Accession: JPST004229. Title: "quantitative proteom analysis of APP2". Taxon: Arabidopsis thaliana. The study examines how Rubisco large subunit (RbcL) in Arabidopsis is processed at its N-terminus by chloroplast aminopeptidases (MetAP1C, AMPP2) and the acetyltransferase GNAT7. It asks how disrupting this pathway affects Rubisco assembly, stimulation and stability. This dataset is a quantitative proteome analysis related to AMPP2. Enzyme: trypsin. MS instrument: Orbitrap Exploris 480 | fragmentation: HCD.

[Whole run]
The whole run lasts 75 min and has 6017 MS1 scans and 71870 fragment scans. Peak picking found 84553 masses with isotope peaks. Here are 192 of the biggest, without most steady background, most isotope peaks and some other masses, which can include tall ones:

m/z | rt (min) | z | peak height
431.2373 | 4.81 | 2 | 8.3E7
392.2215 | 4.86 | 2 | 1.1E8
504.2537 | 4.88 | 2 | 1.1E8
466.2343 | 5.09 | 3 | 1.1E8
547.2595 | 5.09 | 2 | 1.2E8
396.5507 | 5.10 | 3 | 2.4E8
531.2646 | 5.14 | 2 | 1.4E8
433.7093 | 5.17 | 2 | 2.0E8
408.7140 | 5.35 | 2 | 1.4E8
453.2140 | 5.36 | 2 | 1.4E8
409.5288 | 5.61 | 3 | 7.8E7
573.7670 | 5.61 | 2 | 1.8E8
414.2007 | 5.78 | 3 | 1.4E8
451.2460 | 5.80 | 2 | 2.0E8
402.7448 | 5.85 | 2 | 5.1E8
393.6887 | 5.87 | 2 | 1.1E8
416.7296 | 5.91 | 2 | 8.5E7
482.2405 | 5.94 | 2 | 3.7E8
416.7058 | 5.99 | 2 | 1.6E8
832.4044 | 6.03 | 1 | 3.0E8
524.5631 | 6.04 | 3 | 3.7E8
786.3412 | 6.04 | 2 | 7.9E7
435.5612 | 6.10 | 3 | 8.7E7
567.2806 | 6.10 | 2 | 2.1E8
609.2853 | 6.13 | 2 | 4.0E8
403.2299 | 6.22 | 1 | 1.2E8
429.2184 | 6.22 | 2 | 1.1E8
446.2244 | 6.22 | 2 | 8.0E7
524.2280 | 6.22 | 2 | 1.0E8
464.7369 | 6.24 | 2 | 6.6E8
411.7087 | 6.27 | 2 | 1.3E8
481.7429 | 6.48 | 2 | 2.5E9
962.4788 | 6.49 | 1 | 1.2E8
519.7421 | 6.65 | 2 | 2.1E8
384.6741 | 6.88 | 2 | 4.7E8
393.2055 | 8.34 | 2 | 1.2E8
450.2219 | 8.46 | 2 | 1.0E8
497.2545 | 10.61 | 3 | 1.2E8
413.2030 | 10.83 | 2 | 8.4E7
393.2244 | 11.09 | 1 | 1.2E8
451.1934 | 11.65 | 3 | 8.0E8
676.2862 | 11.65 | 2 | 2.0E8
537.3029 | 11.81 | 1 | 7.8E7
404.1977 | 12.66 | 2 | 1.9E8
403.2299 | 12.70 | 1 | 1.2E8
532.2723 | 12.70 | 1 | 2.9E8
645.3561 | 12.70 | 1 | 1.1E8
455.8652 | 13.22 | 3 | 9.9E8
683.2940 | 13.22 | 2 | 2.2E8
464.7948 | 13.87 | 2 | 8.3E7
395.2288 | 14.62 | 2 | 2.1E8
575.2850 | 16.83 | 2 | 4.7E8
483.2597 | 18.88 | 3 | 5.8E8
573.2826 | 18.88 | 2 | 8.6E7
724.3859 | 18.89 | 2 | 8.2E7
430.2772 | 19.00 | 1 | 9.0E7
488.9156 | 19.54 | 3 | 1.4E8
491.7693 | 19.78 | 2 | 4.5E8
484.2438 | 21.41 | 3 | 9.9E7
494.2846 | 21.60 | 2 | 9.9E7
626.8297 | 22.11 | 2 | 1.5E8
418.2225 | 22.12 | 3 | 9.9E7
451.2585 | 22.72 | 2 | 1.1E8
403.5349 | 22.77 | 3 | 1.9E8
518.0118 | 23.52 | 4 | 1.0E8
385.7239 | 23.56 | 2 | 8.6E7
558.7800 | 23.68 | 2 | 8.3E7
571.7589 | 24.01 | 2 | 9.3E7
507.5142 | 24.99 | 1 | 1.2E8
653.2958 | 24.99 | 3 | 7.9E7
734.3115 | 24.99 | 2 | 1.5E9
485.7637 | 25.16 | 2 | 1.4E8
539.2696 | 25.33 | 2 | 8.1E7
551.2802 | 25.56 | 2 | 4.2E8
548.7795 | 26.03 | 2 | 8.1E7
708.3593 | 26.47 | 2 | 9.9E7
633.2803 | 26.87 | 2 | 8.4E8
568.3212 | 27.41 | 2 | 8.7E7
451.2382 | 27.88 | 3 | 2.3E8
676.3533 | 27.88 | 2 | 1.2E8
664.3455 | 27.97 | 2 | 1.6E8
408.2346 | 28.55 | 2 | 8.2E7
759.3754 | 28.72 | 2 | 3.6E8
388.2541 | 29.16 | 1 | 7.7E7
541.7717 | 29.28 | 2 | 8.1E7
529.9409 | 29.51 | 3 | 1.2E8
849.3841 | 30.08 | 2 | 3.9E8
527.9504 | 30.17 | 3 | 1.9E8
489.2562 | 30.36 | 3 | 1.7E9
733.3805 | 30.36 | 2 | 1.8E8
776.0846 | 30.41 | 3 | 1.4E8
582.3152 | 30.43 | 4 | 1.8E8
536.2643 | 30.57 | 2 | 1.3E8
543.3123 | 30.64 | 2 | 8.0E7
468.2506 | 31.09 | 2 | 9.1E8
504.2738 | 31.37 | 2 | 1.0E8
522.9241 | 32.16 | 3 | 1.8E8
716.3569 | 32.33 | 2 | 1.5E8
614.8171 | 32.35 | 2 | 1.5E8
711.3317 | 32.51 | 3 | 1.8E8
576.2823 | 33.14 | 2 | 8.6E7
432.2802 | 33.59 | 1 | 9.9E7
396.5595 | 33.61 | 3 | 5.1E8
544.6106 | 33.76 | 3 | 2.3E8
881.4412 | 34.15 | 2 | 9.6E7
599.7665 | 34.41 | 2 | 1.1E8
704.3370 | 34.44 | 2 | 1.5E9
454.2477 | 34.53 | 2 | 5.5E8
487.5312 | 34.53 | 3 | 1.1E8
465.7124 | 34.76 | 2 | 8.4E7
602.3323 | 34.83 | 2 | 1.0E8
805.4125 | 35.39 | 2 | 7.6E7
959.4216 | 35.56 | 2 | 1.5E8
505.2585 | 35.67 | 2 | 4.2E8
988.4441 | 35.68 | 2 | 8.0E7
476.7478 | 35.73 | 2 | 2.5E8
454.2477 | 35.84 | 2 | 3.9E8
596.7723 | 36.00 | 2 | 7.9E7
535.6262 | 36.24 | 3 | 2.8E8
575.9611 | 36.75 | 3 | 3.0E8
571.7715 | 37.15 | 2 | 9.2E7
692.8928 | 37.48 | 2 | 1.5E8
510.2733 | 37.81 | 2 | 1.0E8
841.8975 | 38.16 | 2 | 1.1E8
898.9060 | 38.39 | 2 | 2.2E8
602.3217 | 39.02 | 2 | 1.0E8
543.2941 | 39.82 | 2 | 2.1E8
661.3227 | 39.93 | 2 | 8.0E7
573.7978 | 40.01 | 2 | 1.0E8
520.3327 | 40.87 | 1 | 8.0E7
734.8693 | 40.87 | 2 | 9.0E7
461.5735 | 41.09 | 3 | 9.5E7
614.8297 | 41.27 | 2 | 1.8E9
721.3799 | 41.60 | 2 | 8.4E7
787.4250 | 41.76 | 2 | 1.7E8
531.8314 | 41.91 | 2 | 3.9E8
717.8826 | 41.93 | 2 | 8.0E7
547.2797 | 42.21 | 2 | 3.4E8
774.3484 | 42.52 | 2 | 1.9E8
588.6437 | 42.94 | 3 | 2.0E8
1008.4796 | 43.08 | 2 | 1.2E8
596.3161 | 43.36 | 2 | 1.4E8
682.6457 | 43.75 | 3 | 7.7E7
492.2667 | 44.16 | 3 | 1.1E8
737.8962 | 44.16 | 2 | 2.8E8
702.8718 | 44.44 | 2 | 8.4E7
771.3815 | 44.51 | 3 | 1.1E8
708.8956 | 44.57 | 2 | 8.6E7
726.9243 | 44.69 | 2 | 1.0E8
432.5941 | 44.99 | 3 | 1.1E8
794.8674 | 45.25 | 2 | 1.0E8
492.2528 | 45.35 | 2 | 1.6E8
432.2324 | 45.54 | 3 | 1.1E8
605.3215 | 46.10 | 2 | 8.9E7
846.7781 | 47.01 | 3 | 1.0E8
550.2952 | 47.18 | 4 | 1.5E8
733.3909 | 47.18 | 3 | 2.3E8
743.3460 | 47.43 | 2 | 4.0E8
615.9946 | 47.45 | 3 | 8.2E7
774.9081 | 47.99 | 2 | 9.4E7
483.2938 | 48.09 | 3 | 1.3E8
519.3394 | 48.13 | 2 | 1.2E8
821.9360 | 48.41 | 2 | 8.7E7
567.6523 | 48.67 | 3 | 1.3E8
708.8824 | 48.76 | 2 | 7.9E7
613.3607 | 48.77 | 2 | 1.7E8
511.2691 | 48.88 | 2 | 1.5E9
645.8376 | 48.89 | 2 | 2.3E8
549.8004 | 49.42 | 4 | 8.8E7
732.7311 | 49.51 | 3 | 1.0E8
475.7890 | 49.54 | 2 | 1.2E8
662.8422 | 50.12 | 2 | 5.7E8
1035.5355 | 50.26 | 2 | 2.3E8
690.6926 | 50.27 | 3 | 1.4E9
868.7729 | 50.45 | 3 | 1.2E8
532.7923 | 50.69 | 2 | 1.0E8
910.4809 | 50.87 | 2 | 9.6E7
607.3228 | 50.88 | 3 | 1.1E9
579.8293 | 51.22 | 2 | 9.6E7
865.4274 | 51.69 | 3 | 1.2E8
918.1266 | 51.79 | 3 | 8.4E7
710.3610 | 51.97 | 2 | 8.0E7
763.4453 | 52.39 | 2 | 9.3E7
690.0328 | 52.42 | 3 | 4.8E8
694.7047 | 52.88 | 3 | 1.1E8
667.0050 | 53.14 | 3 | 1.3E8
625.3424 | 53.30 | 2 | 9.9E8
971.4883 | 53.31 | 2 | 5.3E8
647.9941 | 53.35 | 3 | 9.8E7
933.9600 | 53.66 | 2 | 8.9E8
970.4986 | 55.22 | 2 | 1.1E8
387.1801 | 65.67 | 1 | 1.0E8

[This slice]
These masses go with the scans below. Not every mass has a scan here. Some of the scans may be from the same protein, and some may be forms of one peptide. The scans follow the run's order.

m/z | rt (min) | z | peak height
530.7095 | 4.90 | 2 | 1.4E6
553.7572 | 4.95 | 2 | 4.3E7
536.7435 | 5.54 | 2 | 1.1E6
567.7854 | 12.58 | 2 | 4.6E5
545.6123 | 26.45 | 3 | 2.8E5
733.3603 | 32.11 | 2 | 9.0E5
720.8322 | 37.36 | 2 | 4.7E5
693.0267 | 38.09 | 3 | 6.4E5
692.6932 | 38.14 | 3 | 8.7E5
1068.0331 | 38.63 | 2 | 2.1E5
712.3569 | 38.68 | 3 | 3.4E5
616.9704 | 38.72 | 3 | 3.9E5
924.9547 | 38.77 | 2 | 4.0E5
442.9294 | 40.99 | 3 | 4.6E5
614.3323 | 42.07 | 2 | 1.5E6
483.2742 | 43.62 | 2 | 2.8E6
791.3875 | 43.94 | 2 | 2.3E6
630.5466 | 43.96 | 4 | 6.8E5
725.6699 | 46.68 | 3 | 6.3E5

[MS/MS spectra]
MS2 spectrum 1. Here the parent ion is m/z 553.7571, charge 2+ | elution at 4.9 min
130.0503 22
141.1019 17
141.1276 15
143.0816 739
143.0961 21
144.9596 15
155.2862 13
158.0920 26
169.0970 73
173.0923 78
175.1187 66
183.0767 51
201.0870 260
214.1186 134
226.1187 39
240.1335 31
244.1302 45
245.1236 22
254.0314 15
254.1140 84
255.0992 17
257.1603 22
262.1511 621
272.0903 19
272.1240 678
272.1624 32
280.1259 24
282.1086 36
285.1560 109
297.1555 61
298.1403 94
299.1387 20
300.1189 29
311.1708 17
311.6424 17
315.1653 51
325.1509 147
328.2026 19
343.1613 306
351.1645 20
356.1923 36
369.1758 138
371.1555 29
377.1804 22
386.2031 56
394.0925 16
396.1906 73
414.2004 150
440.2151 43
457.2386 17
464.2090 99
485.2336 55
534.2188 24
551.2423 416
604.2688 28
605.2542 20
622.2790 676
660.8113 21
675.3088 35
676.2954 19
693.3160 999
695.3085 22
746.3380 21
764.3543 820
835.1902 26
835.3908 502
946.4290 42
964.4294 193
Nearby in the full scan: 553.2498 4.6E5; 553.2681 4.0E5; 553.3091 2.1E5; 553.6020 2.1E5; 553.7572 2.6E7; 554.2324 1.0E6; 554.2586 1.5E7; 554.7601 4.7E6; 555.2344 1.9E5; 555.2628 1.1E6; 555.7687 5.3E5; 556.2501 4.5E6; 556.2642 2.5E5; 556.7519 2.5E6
Peak labels: 143.0816 (internal AA), 173.0923 (a2), 183.0767 (b2-H2O), 201.0870 (b2), 214.1186 (internal AAA), 244.1302 (a3), 254.1140 (b3-H2O), 272.1240 (b3), 285.1560 (internal AAAA), 315.1653 (a4), 325.1509 (b4-H2O), 343.1613 (b4), 386.2031 (a5), 396.1906 (b5-H2O), 414.2004 (b5), 457.2386 (a6), 485.2336 (b6), 604.2688 (y7-H2O), 622.2790 (y7), 675.3088 (y8-H2O), 693.3160 (y8), 746.3380 (y9-H2O), 764.3543 (y9), 835.3908 (y10)
Candidate sequences:
1. AEAAAAGDGAVFG | moderate, 70%
Protein: ADP,ATP carrier protein 1, chloroplastic (AATP1, Q39002), if the peptide is right

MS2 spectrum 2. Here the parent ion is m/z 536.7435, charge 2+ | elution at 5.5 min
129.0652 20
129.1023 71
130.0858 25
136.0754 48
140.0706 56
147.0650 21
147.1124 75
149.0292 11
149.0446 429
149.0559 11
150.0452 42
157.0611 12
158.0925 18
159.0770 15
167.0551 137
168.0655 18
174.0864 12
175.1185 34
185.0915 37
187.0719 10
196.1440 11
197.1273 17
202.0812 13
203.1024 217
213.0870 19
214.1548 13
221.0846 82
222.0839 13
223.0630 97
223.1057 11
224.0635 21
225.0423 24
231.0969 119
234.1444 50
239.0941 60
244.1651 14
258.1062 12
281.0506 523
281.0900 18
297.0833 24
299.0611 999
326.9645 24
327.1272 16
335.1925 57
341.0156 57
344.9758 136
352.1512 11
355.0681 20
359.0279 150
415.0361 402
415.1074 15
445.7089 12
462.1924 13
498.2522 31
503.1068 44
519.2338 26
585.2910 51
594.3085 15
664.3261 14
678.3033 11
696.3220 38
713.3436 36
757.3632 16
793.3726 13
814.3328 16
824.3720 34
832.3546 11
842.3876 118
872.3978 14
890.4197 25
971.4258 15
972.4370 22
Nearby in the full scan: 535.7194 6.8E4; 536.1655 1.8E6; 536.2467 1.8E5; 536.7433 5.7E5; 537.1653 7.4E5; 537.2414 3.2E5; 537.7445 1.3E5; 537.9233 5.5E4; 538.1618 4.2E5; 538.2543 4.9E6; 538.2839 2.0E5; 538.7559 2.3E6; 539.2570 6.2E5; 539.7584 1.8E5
Peak labels: 129.1023 (y1-H2O), 130.0858 (y1-NH3), 136.0754 (immonium Y), 147.1124 (y1), 203.1024 (a2), 213.0870 (b2-H2O), 231.0969 (b2), 234.1444 (y2), 335.1925 (y3), 498.2522 (y4), 585.2910 (y5), 696.3220 (y6-NH3), 713.3436 (y6), 824.3720 (y7-H2O), 842.3876 (y7), 971.4258 (y8)
Candidate sequences:
1. TEEQSYTSK | very high, 99%
Protein: Maltase (AT9943_LOCUS18913, A0A7G2FDZ4)

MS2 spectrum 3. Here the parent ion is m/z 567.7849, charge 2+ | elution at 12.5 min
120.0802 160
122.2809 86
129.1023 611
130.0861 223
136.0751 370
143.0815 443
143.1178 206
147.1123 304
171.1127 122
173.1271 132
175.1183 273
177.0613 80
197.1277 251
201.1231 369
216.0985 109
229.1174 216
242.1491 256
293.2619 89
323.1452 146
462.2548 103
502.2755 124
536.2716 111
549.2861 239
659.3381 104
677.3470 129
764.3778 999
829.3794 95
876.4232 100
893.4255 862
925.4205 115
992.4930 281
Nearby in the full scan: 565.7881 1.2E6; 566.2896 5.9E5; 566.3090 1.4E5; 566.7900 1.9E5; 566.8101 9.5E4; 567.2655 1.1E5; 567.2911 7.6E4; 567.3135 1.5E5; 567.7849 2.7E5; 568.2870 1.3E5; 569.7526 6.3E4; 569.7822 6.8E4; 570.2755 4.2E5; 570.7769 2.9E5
Peak labels: 129.1023 (y1-H2O), 130.0861 (y1-NH3), 143.0815 (b2), 143.1178 (internal AV-CO), 147.1123 (y1), 171.1127 (internal AV), 173.1271 (internal SI-CO), 201.1231 (internal SI), 216.0985 (internal SQ), 229.1174 (internal VE), 242.1491 (b3), 462.2548 (y4), 549.2861 (y5), 659.3381 (y6-H2O), 677.3470 (y6), 764.3778 (y7), 893.4255 (y8), 992.4930 (y9)
Candidate sequences:
1. AAVESQSDSIK | very high, 99%
Protein: Protein NRT1/ PTR FAMILY 8.1 (NPF8.1, Q9M390)

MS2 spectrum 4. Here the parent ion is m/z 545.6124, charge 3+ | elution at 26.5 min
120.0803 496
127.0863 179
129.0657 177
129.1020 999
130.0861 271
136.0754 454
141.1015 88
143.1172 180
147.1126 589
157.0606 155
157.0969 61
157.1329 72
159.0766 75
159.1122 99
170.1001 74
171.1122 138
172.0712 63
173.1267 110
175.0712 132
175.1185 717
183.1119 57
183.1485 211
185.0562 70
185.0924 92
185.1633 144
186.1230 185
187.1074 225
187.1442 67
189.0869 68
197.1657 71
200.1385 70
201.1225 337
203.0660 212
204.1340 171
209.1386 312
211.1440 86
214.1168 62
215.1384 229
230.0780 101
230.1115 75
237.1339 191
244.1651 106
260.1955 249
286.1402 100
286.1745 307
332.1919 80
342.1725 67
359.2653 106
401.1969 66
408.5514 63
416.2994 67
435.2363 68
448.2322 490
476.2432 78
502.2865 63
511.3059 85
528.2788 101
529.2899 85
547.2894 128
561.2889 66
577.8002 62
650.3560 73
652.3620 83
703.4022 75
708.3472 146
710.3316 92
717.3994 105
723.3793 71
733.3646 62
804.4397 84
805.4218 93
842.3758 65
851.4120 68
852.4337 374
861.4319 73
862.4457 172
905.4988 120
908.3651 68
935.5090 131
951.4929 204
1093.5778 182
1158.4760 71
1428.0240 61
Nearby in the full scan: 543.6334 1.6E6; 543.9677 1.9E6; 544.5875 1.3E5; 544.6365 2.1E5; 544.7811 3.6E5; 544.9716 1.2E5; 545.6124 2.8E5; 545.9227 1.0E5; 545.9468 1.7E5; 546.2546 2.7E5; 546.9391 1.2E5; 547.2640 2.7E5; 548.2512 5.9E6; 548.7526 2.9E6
Peak labels: 175.0712 (a2), 175.1185 (y1), 185.0562 (b2-H2O), 200.1385 (y3-NH3²⁺), 203.0660 (b2), 416.2994 (y3), 547.2894 (y10²⁺), 652.3620 (y12²⁺), 703.4022 (y6), 804.4397 (y7), 905.4988 (y8), 1093.5778 (y10)
Candidate sequences:
1. SDEPITSTTTADKLR | high, 90%
Protein: Vacuolar sorting protein 18 (VPS18, F4IDS7)

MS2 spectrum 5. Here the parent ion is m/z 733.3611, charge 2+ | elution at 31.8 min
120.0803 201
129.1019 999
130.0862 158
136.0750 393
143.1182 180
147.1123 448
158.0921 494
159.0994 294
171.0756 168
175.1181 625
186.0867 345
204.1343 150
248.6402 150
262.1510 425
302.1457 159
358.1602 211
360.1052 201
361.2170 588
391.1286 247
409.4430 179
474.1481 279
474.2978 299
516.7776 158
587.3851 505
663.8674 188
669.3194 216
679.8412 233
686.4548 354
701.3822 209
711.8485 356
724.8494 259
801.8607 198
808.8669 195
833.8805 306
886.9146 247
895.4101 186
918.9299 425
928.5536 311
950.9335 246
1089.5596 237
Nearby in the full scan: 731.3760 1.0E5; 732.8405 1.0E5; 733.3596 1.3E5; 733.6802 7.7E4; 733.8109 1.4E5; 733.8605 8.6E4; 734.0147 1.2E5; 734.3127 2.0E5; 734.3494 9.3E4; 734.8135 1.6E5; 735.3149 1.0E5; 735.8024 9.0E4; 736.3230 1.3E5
Peak labels: 158.0921 (y1-NH3), 175.1181 (y1), 262.1510 (y2), 361.2170 (y3), 391.1286 (b3), 474.2978 (y4), 587.3851 (y5), 686.4548 (y6), 724.8494 (precursor-NH3²⁺), 928.5536 (y8)
Candidate sequences:
1. M[Oxidation]DQM[Oxidation]NQVLIVSR | very high, 99%
Protein: Eukaryotic translation initiation factor 3 subunit M (F14P3.15, Q8W4A0)

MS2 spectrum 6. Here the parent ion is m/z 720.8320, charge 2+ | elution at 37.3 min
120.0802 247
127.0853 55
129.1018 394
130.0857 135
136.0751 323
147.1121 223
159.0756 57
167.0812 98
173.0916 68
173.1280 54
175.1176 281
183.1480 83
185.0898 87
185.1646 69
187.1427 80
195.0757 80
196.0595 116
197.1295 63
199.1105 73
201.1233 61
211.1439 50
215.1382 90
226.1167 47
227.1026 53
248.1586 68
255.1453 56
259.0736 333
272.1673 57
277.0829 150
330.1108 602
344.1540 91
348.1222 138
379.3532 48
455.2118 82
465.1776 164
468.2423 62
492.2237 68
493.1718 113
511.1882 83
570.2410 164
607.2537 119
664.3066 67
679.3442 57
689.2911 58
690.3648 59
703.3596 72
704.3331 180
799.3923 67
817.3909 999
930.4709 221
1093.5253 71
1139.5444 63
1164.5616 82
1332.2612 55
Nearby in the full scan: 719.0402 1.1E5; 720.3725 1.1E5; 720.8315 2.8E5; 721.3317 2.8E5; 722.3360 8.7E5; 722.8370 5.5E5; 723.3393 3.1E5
Peak labels: 129.1018 (y1-H2O), 130.0857 (y1-NH3), 136.0751 (immonium Y), 147.1121 (y1), 183.1480 (internal IP-CO), 211.1439 (internal IP), 248.1586 (y2), 259.0736 (b2-H2O), 277.0829 (b2), 330.1108 (b3-H2O), 348.1222 (b3), 455.2118 (internal PLDE), 492.2237 (y4), 493.1718 (b4-H2O), 511.1882 (b4), 607.2537 (y5), 799.3923 (y7-H2O), 817.3909 (y7), 930.4709 (y8), 1093.5253 (y9), 1164.5616 (y10)
Candidate sequences:
1. EM[Oxidation]AYIPLDEDTK | very high, 99%
Protein: ADP,ATP carrier protein 1, chloroplastic (AATP1, Q39002) (or a close relative)

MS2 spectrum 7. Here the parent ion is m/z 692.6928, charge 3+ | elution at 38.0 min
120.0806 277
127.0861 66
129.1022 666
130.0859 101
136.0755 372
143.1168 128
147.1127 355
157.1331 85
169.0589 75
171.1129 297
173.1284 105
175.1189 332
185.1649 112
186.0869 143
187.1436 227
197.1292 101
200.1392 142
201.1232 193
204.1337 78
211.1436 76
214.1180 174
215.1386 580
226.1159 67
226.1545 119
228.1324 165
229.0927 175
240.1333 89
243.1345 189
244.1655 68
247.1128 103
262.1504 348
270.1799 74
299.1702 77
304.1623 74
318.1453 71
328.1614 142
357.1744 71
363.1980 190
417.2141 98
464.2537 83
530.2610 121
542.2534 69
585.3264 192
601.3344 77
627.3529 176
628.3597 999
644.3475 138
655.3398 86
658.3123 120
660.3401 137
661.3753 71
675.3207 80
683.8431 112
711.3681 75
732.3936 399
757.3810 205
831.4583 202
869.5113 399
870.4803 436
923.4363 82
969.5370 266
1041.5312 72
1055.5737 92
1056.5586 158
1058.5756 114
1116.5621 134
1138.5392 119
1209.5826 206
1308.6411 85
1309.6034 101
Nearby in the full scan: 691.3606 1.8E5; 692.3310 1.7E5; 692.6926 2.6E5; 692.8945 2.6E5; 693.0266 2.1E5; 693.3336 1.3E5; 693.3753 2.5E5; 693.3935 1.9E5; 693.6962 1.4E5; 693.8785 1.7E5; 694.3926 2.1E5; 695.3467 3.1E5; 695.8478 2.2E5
Peak labels: 129.1022 (y1-H2O), 130.0859 (y1-NH3), 147.1127 (y1), 215.1386 (a2), 243.1345 (b2), 357.1744 (b3), 542.2534 (b5), 655.3398 (b6), 711.3681 (y13²⁺), 923.4363 (y8), 1138.5392 (y10), 1209.5826 (y11), 1308.6411 (y12)
Candidate sequences:
1. IENANILVANTAM[Oxidation]DTDKVK | very high, 99%
Protein: T-complex protein 1 subunit beta (CCT2, Q940P8)
Further peaks fit a co-eluting peptide: AVVM[Oxidation]VIVQPEER [z=2] - 171.1129 (b2), 175.1189 (y1), 270.1799 (b3), 304.1623 (y2), 417.2141 (b4), 658.3123 (y5), 757.3810 (y6), 969.5370 (y8)

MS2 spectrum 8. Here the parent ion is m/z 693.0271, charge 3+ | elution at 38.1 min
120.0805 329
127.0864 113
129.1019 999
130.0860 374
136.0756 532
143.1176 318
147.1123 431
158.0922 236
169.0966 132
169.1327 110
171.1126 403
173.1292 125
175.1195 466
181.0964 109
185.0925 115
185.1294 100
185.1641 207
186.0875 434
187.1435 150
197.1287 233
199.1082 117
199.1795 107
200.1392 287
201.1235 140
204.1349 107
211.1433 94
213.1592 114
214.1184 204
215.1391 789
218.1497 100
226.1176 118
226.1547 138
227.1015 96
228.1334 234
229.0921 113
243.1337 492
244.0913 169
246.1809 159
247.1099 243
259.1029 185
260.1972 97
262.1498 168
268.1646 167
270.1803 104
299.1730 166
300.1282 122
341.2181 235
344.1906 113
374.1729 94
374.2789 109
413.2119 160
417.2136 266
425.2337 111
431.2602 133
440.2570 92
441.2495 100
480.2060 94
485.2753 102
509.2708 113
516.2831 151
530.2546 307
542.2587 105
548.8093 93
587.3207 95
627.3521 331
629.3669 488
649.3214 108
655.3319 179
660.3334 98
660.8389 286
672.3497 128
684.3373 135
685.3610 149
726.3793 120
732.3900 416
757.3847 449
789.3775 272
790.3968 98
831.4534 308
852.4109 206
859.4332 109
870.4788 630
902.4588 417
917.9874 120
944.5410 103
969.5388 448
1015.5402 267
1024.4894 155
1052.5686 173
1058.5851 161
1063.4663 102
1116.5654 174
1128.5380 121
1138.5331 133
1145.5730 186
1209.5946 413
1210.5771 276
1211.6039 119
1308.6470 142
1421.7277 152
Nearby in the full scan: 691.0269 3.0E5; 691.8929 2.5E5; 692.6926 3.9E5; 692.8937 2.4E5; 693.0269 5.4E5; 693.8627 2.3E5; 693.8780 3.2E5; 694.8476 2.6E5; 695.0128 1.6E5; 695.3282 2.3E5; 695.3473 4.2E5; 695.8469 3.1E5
Peak labels: 129.1019 (y1-H2O), 130.0860 (y1-NH3), 147.1123 (y1), 215.1391 (a2), 243.1337 (b2), 246.1809 (y2), 344.1906 (y6-H2O²⁺), 374.2789 (y3), 542.2587 (b5), 655.3319 (b6), 852.4109 (y7), 1024.4894 (y9), 1052.5686 (b10), 1138.5331 (y10), 1145.5730 (y11-CH4SO), 1209.5946 (y11), 1308.6470 (y12), 1421.7277 (y13)
Candidate sequences:
1. IENANILVANTAM[Oxidation]DTDKVK selected as M+1 | very high, 99%
Protein: T-complex protein 1 subunit beta (CCT2, Q940P8)

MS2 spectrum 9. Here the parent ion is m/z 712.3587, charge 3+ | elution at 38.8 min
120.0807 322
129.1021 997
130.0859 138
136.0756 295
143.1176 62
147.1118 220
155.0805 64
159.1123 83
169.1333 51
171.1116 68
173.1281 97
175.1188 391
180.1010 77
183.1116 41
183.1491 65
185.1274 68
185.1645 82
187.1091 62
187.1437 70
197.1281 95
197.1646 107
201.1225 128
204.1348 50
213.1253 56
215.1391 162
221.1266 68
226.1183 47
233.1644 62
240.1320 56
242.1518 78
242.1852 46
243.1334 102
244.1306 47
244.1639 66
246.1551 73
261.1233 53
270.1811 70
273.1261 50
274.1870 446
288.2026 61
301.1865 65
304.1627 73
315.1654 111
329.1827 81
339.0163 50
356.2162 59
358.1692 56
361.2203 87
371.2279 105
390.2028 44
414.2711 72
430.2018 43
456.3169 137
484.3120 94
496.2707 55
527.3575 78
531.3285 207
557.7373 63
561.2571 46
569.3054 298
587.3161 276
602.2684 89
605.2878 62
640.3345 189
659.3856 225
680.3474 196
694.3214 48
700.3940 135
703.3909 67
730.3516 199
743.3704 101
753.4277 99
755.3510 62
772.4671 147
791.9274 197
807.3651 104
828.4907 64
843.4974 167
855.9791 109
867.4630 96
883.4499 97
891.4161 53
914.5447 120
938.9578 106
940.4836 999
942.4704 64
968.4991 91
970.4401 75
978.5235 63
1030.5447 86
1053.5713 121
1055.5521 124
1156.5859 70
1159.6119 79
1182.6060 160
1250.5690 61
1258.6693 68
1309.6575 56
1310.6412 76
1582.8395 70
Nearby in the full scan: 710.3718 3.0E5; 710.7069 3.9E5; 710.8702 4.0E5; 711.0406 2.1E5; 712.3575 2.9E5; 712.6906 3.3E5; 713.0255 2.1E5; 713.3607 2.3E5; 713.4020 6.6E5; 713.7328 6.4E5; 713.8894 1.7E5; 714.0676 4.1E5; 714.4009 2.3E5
Peak labels: 173.1281 (a2), 175.1188 (y1), 183.1116 (b2-H2O), 201.1225 (b2), 274.1870 (y2), 361.2203 (y3), 531.3285 (y5), 659.3856 (y6), 772.4671 (y7), 843.4974 (y8), 914.5447 (y9)
Candidate sequences:
1. VTEEGSQASSSSAAAIQGLSVR | high, 90%
Protein: Eukaryotic translation initiation factor 3 subunit M (F14P3.15, Q8W4A0)
Further peaks fit a co-eluting peptide: KIEIPLPNEQSR [z=2] - 242.1852 (b2), 371.2279 (b3), 484.3120 (b4), 730.3516 (y6), 940.4836 (y8), 1053.5713 (y9), 1182.6060 (y10)

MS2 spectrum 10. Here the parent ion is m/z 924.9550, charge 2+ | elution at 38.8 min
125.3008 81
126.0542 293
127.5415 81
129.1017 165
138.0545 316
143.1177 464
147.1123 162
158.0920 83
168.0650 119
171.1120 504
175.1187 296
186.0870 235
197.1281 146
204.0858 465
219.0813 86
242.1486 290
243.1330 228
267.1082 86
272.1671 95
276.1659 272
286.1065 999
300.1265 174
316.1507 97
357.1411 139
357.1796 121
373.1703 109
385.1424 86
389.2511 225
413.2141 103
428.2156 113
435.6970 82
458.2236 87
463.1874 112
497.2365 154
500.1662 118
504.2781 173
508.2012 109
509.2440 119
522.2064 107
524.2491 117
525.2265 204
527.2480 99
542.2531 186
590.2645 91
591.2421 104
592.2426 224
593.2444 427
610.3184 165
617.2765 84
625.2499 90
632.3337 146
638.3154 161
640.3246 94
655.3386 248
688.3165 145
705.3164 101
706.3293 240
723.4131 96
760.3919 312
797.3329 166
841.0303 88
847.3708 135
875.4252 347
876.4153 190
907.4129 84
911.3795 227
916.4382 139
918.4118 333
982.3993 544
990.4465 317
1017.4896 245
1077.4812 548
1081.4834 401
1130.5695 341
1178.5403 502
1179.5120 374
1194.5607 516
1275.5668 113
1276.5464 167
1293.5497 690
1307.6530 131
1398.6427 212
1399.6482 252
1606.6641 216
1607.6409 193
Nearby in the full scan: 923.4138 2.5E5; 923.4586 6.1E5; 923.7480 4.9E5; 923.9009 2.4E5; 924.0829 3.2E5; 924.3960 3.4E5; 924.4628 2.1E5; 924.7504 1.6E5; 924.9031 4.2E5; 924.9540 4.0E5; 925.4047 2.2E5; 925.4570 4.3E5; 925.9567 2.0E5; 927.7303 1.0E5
Relative to scan 7, the neutral mass is about 227.16 Da lighter. The peaks in common include scan 7's b2, b3, b5, b6 and y1. Shifted by that mass: that scan's y10 to 911.3795 (y8 here), y11 to 982.3993 (y9 here), y12 to 1081.4834 (y10 here).
Peak labels: 129.1017 (y1-H2O), 147.1123 (y1), 243.1330 (b2), 357.1796 (b3), 413.2141 (internal NANI), 428.2156 (b4), 524.2491 (b5-H2O), 525.2265 (b5-NH3), 542.2531 (b5), 625.2499 (y5), 638.3154 (b6-NH3), 655.3386 (b6), 797.3329 (y7), 911.3795 (y8), 916.4382 (precursor-NH3²⁺), 918.4118 (y9-CH4SO), 982.3993 (y9), 1017.4896 (y10-CH4SO), 1081.4834 (y10), 1130.5695 (y11-CH4SO), 1194.5607 (y11), 1307.6530 (y12)
Candidate sequences:
1. IENANILVANTAM[Oxidation]DTDK | very high, 99%
Protein: T-complex protein 1 subunit beta (CCT2, Q940P8)

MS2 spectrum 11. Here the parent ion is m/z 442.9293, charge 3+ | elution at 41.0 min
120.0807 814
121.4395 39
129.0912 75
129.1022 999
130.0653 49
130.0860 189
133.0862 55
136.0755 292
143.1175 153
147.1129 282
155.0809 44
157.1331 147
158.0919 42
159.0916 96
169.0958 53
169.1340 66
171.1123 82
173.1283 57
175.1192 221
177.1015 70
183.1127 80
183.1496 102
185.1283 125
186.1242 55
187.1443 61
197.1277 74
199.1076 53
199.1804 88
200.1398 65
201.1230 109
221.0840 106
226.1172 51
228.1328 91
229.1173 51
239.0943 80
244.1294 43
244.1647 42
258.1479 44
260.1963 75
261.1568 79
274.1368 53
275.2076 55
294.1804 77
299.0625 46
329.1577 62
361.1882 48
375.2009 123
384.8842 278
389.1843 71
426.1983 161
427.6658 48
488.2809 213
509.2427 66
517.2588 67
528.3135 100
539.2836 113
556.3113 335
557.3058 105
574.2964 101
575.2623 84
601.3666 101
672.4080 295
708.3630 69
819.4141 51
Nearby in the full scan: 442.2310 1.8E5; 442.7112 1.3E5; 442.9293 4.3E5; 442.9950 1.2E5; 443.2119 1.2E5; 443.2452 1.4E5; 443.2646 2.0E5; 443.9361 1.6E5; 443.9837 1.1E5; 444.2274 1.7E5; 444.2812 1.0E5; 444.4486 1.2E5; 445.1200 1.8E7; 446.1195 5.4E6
Peak labels: 129.1022 (y1-H2O), 130.0860 (y1-NH3), 147.1129 (y1), 183.1127 (b2-NH3), 200.1398 (b2), 244.1294 (y2-NH3), 261.1568 (y2), 375.2009 (y3), 426.1983 (b4-NH3), 488.2809 (y4), 528.3135 (a5), 539.2836 (b5-NH3), 556.3113 (b5), 601.3666 (y5), 672.4080 (y6)
Candidate sequences:
1. KAENIVALLNNK | very high, 99%
Protein: Maltase (AT9943_LOCUS18913, A0A7G2FDZ4)

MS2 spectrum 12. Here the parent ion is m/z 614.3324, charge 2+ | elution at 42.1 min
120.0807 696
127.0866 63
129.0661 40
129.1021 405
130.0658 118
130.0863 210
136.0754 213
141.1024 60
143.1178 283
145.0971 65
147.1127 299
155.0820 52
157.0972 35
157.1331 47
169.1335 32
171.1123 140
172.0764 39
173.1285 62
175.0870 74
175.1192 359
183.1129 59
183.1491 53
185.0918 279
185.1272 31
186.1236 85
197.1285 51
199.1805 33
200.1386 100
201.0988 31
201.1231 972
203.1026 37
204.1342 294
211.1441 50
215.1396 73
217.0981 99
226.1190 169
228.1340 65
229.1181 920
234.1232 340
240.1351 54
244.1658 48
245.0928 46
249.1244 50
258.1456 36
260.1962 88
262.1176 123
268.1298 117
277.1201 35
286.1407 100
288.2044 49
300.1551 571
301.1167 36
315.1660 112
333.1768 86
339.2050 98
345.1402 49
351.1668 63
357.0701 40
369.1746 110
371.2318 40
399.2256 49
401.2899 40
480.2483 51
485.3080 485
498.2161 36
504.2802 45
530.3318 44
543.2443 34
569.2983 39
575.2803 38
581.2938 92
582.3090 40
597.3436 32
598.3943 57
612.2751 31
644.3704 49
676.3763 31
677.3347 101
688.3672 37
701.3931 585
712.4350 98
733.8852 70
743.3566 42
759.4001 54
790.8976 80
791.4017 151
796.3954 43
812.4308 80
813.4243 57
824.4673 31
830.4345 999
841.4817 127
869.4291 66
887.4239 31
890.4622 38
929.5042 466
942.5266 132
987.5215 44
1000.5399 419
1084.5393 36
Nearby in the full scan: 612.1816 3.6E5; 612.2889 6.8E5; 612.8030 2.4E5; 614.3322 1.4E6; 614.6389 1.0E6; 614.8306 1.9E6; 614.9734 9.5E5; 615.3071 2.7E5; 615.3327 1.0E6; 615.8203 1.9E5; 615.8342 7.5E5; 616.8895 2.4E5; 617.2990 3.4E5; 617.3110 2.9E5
Peak labels: 129.1021 (y1-H2O), 130.0863 (y1-NH3), 147.1127 (y1), 157.0972 (a2), 185.0918 (b2), 258.1456 (a3), 260.1962 (y2), 268.1298 (b3-H2O), 286.1407 (b3), 369.1746 (b4-H2O), 371.2318 (y3-NH3), 485.3080 (y4), 498.2161 (b5-H2O), 598.3943 (y5), 712.4350 (y6), 743.3566 (b7), 841.4817 (y7), 942.5266 (y8)
Candidate sequences:
1. [Acetyl]-AATTENLPQLK | very high, 99%
Protein: UTP--glucose-1-phosphate uridylyltransferase 2 (UGP2, Q9M9P3)

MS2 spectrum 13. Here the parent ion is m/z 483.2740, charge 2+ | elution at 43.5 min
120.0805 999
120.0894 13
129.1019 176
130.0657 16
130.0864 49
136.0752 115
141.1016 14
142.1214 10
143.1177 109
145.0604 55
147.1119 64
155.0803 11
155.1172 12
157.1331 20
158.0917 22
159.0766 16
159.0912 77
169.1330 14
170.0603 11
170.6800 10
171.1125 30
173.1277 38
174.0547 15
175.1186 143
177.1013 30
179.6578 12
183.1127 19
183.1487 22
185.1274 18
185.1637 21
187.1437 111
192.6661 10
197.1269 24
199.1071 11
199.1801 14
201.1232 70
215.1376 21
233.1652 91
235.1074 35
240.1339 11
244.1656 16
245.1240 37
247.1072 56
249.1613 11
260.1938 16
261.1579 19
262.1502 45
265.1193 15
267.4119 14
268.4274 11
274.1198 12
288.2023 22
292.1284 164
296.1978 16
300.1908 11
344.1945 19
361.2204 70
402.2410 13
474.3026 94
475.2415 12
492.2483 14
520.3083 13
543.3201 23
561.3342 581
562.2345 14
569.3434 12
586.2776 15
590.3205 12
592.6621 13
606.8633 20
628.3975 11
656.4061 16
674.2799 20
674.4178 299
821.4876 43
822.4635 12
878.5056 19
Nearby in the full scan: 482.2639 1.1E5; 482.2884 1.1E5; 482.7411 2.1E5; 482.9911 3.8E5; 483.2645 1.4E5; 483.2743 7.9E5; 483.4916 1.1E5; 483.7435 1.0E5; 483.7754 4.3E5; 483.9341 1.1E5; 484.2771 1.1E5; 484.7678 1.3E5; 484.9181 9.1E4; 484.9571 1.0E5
Peak labels: 120.0805 (immonium F), 145.0604 (b2), 158.0917 (y1-NH3), 173.1277 (internal IS-CO), 175.1186 (y1), 183.1127 (internal IS-H2O), 201.1232 (internal IS), 233.1652 (internal FI-CO), 245.1240 (y2-NH3), 261.1579 (internal FI), 262.1502 (y2), 274.1198 (b3-H2O), 292.1284 (b3), 300.1908 (internal SLV), 344.1945 (y3-NH3), 361.2204 (y3), 402.2410 (y7-H2O²⁺), 474.3026 (y4), 492.2483 (b5), 543.3201 (y5-H2O), 561.3342 (y5), 656.4061 (y6-H2O), 674.4178 (y6), 821.4876 (y7), 878.5056 (y8)
Candidate sequences:
1. SGFISLVSR | very high, 99%
Protein: UTP--glucose-1-phosphate uridylyltransferase 2 (UGP2, Q9M9P3)

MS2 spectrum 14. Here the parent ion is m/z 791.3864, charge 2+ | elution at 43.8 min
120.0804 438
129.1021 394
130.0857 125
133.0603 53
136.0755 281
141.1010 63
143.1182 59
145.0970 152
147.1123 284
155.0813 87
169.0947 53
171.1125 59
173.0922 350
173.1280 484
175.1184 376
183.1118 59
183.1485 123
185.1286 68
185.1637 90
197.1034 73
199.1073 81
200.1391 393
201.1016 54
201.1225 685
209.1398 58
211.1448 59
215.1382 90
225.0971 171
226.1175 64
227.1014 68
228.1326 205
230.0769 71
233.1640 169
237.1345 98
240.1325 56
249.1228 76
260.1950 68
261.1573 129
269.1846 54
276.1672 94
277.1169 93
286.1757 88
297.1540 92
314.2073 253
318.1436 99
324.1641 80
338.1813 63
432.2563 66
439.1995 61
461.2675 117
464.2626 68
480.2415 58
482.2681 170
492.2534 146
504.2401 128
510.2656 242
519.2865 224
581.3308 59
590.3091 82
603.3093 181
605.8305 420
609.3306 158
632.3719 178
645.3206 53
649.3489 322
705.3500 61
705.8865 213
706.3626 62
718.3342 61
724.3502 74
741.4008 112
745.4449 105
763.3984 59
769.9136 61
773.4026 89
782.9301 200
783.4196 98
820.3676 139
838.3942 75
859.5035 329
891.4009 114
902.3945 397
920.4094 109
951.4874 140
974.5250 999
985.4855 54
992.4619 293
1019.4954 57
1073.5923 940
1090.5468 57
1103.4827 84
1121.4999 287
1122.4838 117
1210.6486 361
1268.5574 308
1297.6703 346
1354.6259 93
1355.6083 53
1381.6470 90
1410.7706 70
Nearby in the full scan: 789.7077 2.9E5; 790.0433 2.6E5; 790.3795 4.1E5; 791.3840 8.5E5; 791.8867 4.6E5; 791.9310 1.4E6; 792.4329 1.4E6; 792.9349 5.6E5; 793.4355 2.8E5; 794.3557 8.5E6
Peak labels: 120.0804 (immonium F), 129.1021 (y1-H2O), 130.0857 (y1-NH3), 147.1123 (y1), 173.1280 (a2), 183.1118 (b2-H2O), 201.1225 (b2), 260.1950 (y2), 314.2073 (b3), 461.2675 (b4), 590.3091 (b5), 705.3500 (y6), 820.3676 (y7), 891.4009 (y8), 992.4619 (b9), 1103.4827 (b10-H2O), 1121.4999 (b10), 1268.5574 (y11), 1381.6470 (y12)
Candidate sequences:
1. SLLFETADDESNIK | very high, 99%
Protein: Protein NRT1/ PTR FAMILY 8.1 (NPF8.1, Q9M390)

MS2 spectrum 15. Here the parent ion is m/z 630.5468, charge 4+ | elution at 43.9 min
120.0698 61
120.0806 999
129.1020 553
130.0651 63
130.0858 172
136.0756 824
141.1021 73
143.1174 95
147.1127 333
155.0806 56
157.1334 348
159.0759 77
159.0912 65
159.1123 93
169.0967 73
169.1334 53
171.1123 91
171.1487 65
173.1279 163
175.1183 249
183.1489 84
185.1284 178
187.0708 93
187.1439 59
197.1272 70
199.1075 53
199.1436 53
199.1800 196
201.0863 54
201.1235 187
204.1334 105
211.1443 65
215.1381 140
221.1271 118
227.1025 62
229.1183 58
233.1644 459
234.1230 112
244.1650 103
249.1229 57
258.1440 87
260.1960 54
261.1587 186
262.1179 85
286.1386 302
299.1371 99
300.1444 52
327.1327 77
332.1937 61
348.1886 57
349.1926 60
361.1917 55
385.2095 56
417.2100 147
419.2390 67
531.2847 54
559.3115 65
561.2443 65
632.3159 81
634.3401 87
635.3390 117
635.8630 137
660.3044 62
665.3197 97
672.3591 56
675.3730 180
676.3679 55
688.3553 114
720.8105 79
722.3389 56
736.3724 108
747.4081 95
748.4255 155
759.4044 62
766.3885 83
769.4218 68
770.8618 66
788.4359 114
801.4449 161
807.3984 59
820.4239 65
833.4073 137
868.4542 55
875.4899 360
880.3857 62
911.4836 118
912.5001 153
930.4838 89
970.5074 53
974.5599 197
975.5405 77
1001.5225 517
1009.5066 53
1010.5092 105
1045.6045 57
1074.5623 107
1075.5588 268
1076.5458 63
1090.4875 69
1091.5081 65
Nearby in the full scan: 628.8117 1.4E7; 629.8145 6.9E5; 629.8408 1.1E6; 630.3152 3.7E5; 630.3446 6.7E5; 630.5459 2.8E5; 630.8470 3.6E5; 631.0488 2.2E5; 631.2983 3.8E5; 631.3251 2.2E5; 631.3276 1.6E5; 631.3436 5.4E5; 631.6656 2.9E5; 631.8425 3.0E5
Peak labels: 120.0806 (immonium F), 129.1020 (y1-H2O), 130.0858 (y1-NH3), 136.0756 (immonium Y), 147.1127 (y1), 159.0912 (immonium W), 204.1334 (y2), 385.2095 (y8-CH4SO²⁺), 417.2100 (y8²⁺), 531.2847 (y10-H2O²⁺), 665.3197 (y6), 720.8105 (b13²⁺), 736.3724 (y7), 769.4218 (y8-CH4SO), 833.4073 (y8), 880.3857 (b7)
Candidate sequences:
1. TDKEGWYPPGHGDVFPALM[Oxidation]NSGK | high, 90%
Protein: UTP--glucose-1-phosphate uridylyltransferase 2 (UGP2, Q9M9P3)

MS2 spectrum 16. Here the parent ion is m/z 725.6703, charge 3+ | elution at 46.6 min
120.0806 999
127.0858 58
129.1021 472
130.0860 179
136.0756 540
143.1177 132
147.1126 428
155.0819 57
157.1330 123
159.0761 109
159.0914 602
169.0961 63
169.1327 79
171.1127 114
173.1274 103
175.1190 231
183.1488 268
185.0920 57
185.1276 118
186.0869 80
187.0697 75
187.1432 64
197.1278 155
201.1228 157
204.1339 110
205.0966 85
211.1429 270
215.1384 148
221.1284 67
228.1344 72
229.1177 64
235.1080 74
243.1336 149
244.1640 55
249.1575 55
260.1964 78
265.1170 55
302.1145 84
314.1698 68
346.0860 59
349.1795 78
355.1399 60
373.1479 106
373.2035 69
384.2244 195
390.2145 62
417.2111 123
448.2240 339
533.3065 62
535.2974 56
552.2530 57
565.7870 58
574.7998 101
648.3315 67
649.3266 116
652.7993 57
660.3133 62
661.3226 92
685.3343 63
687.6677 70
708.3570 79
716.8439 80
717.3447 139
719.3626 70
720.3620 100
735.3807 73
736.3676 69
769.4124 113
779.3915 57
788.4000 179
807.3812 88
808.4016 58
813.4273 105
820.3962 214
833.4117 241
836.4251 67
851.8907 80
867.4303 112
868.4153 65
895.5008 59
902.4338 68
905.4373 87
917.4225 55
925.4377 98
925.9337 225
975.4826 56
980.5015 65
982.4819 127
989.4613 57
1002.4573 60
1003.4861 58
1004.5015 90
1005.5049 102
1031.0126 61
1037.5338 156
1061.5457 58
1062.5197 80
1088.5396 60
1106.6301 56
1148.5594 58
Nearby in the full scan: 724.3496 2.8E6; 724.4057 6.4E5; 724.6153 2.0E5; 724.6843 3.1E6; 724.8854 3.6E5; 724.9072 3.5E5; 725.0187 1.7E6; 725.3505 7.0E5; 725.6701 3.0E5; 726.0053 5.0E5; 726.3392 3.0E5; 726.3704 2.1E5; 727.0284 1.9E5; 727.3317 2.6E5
Compared with scan 15, the neutral mass is about 344.17 Da lighter. Recurring here: scan 15's y1, y2, y7, y8 and y8²⁺.
Peak labels: 120.0806 (immonium F), 129.1021 (y1-H2O), 130.0860 (y1-NH3), 136.0756 (immonium Y), 147.1126 (y1), 159.0761 (a2), 159.0914 (immonium W), 187.0697 (b2), 204.1339 (y2), 355.1399 (b3-H2O), 373.1479 (b3), 417.2111 (y8²⁺), 552.2530 (y5), 736.3676 (y7), 788.4000 (y16-CH4SO²⁺), 820.3962 (y16²⁺), 833.4117 (y8), 980.5015 (y9), 1061.5457 (y10-H2O), 1062.5197 (y10-NH3)
Candidate sequences:
1. EGWYPPGHGDVFPALM[Oxidation]NSGK | high, 90%
Protein: UTP--glucose-1-phosphate uridylyltransferase 2 (UGP2, Q9M9P3)
Further peaks fit a co-eluting peptide: ALAGQTNESFFTANADALSSR [z=3] - 175.1190 (y1), 185.1276 (b2), 349.1795 (y3), 533.3065 (y5), 648.3315 (y6), 719.3626 (y7)

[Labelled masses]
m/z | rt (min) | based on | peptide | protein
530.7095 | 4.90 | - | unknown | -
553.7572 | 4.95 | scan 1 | AEAAAAGDGAVFG (uncertain) | AATP1, if the peptide is right
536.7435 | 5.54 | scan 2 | TEEQSYTSK | Maltase (A0A7G2FDZ4)
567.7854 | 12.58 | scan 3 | AAVESQSDSIK | NPF8.1
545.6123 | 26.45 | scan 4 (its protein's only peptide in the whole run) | SDEPITSTTTADKLR | VPS18 (rests on one peptide)
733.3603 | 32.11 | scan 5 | M[Oxidation]DQM[Oxidation]NQVLIVSR | F14P3.15
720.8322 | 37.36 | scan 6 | EM[Oxidation]AYIPLDEDTK | AATP1 (or a close relative)
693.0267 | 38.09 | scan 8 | IENANILVANTAM[Oxidation]DTDKVK selected as M+1 | CCT2
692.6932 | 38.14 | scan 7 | IENANILVANTAM[Oxidation]DTDKVK | CCT2
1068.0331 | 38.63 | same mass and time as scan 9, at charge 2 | VTEEGSQASSSSAAAIQGLSVR | F14P3.15
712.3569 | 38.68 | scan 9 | VTEEGSQASSSSAAAIQGLSVR | F14P3.15
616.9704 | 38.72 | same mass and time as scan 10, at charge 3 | IENANILVANTAM[Oxidation]DTDK | CCT2
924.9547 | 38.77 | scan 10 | IENANILVANTAM[Oxidation]DTDK | CCT2
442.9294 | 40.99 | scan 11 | KAENIVALLNNK | Maltase (A0A7G2FDZ4)
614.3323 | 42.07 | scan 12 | [Acetyl]-AATTENLPQLK | UGP2
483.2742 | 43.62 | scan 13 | SGFISLVSR | UGP2
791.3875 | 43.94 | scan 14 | SLLFETADDESNIK | NPF8.1
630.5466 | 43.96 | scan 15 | TDKEGWYPPGHGDVFPALM[Oxidation]NSGK | UGP2
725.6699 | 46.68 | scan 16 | EGWYPPGHGDVFPALM[Oxidation]NSGK | UGP2

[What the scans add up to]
- Scans 2 and 11: 2 peptides of Maltase (AT9943_LOCUS18913, A0A7G2FDZ4). These scans cover residues 72-83 and 156-164 of its 1324 residues.
- Scans 3 and 14: 2 peptides of Protein NRT1/ PTR FAMILY 8.1 (NPF8.1, Q9M390). These scans cover residues 268-281 and 298-308 of its 570 residues.
- Scans 5 and 9: 2 peptides of Eukaryotic translation initiation factor 3 subunit M (F14P3.15, Q8W4A0). These scans cover residues 348-359 and 396-417 of its 417 residues.
- Scans 7, 8 and 10: 2 peptides of T-complex protein 1 subunit beta (CCT2, Q940P8). These scans cover residues 227-245 of its 527 residues.
- Scans 12, 13, 15 and 16: 4 peptides of UTP--glucose-1-phosphate uridylyltransferase 2 (UGP2, Q9M9P3). These scans cover residues 2-12, 27-35 and 182-204 of its 469 residues.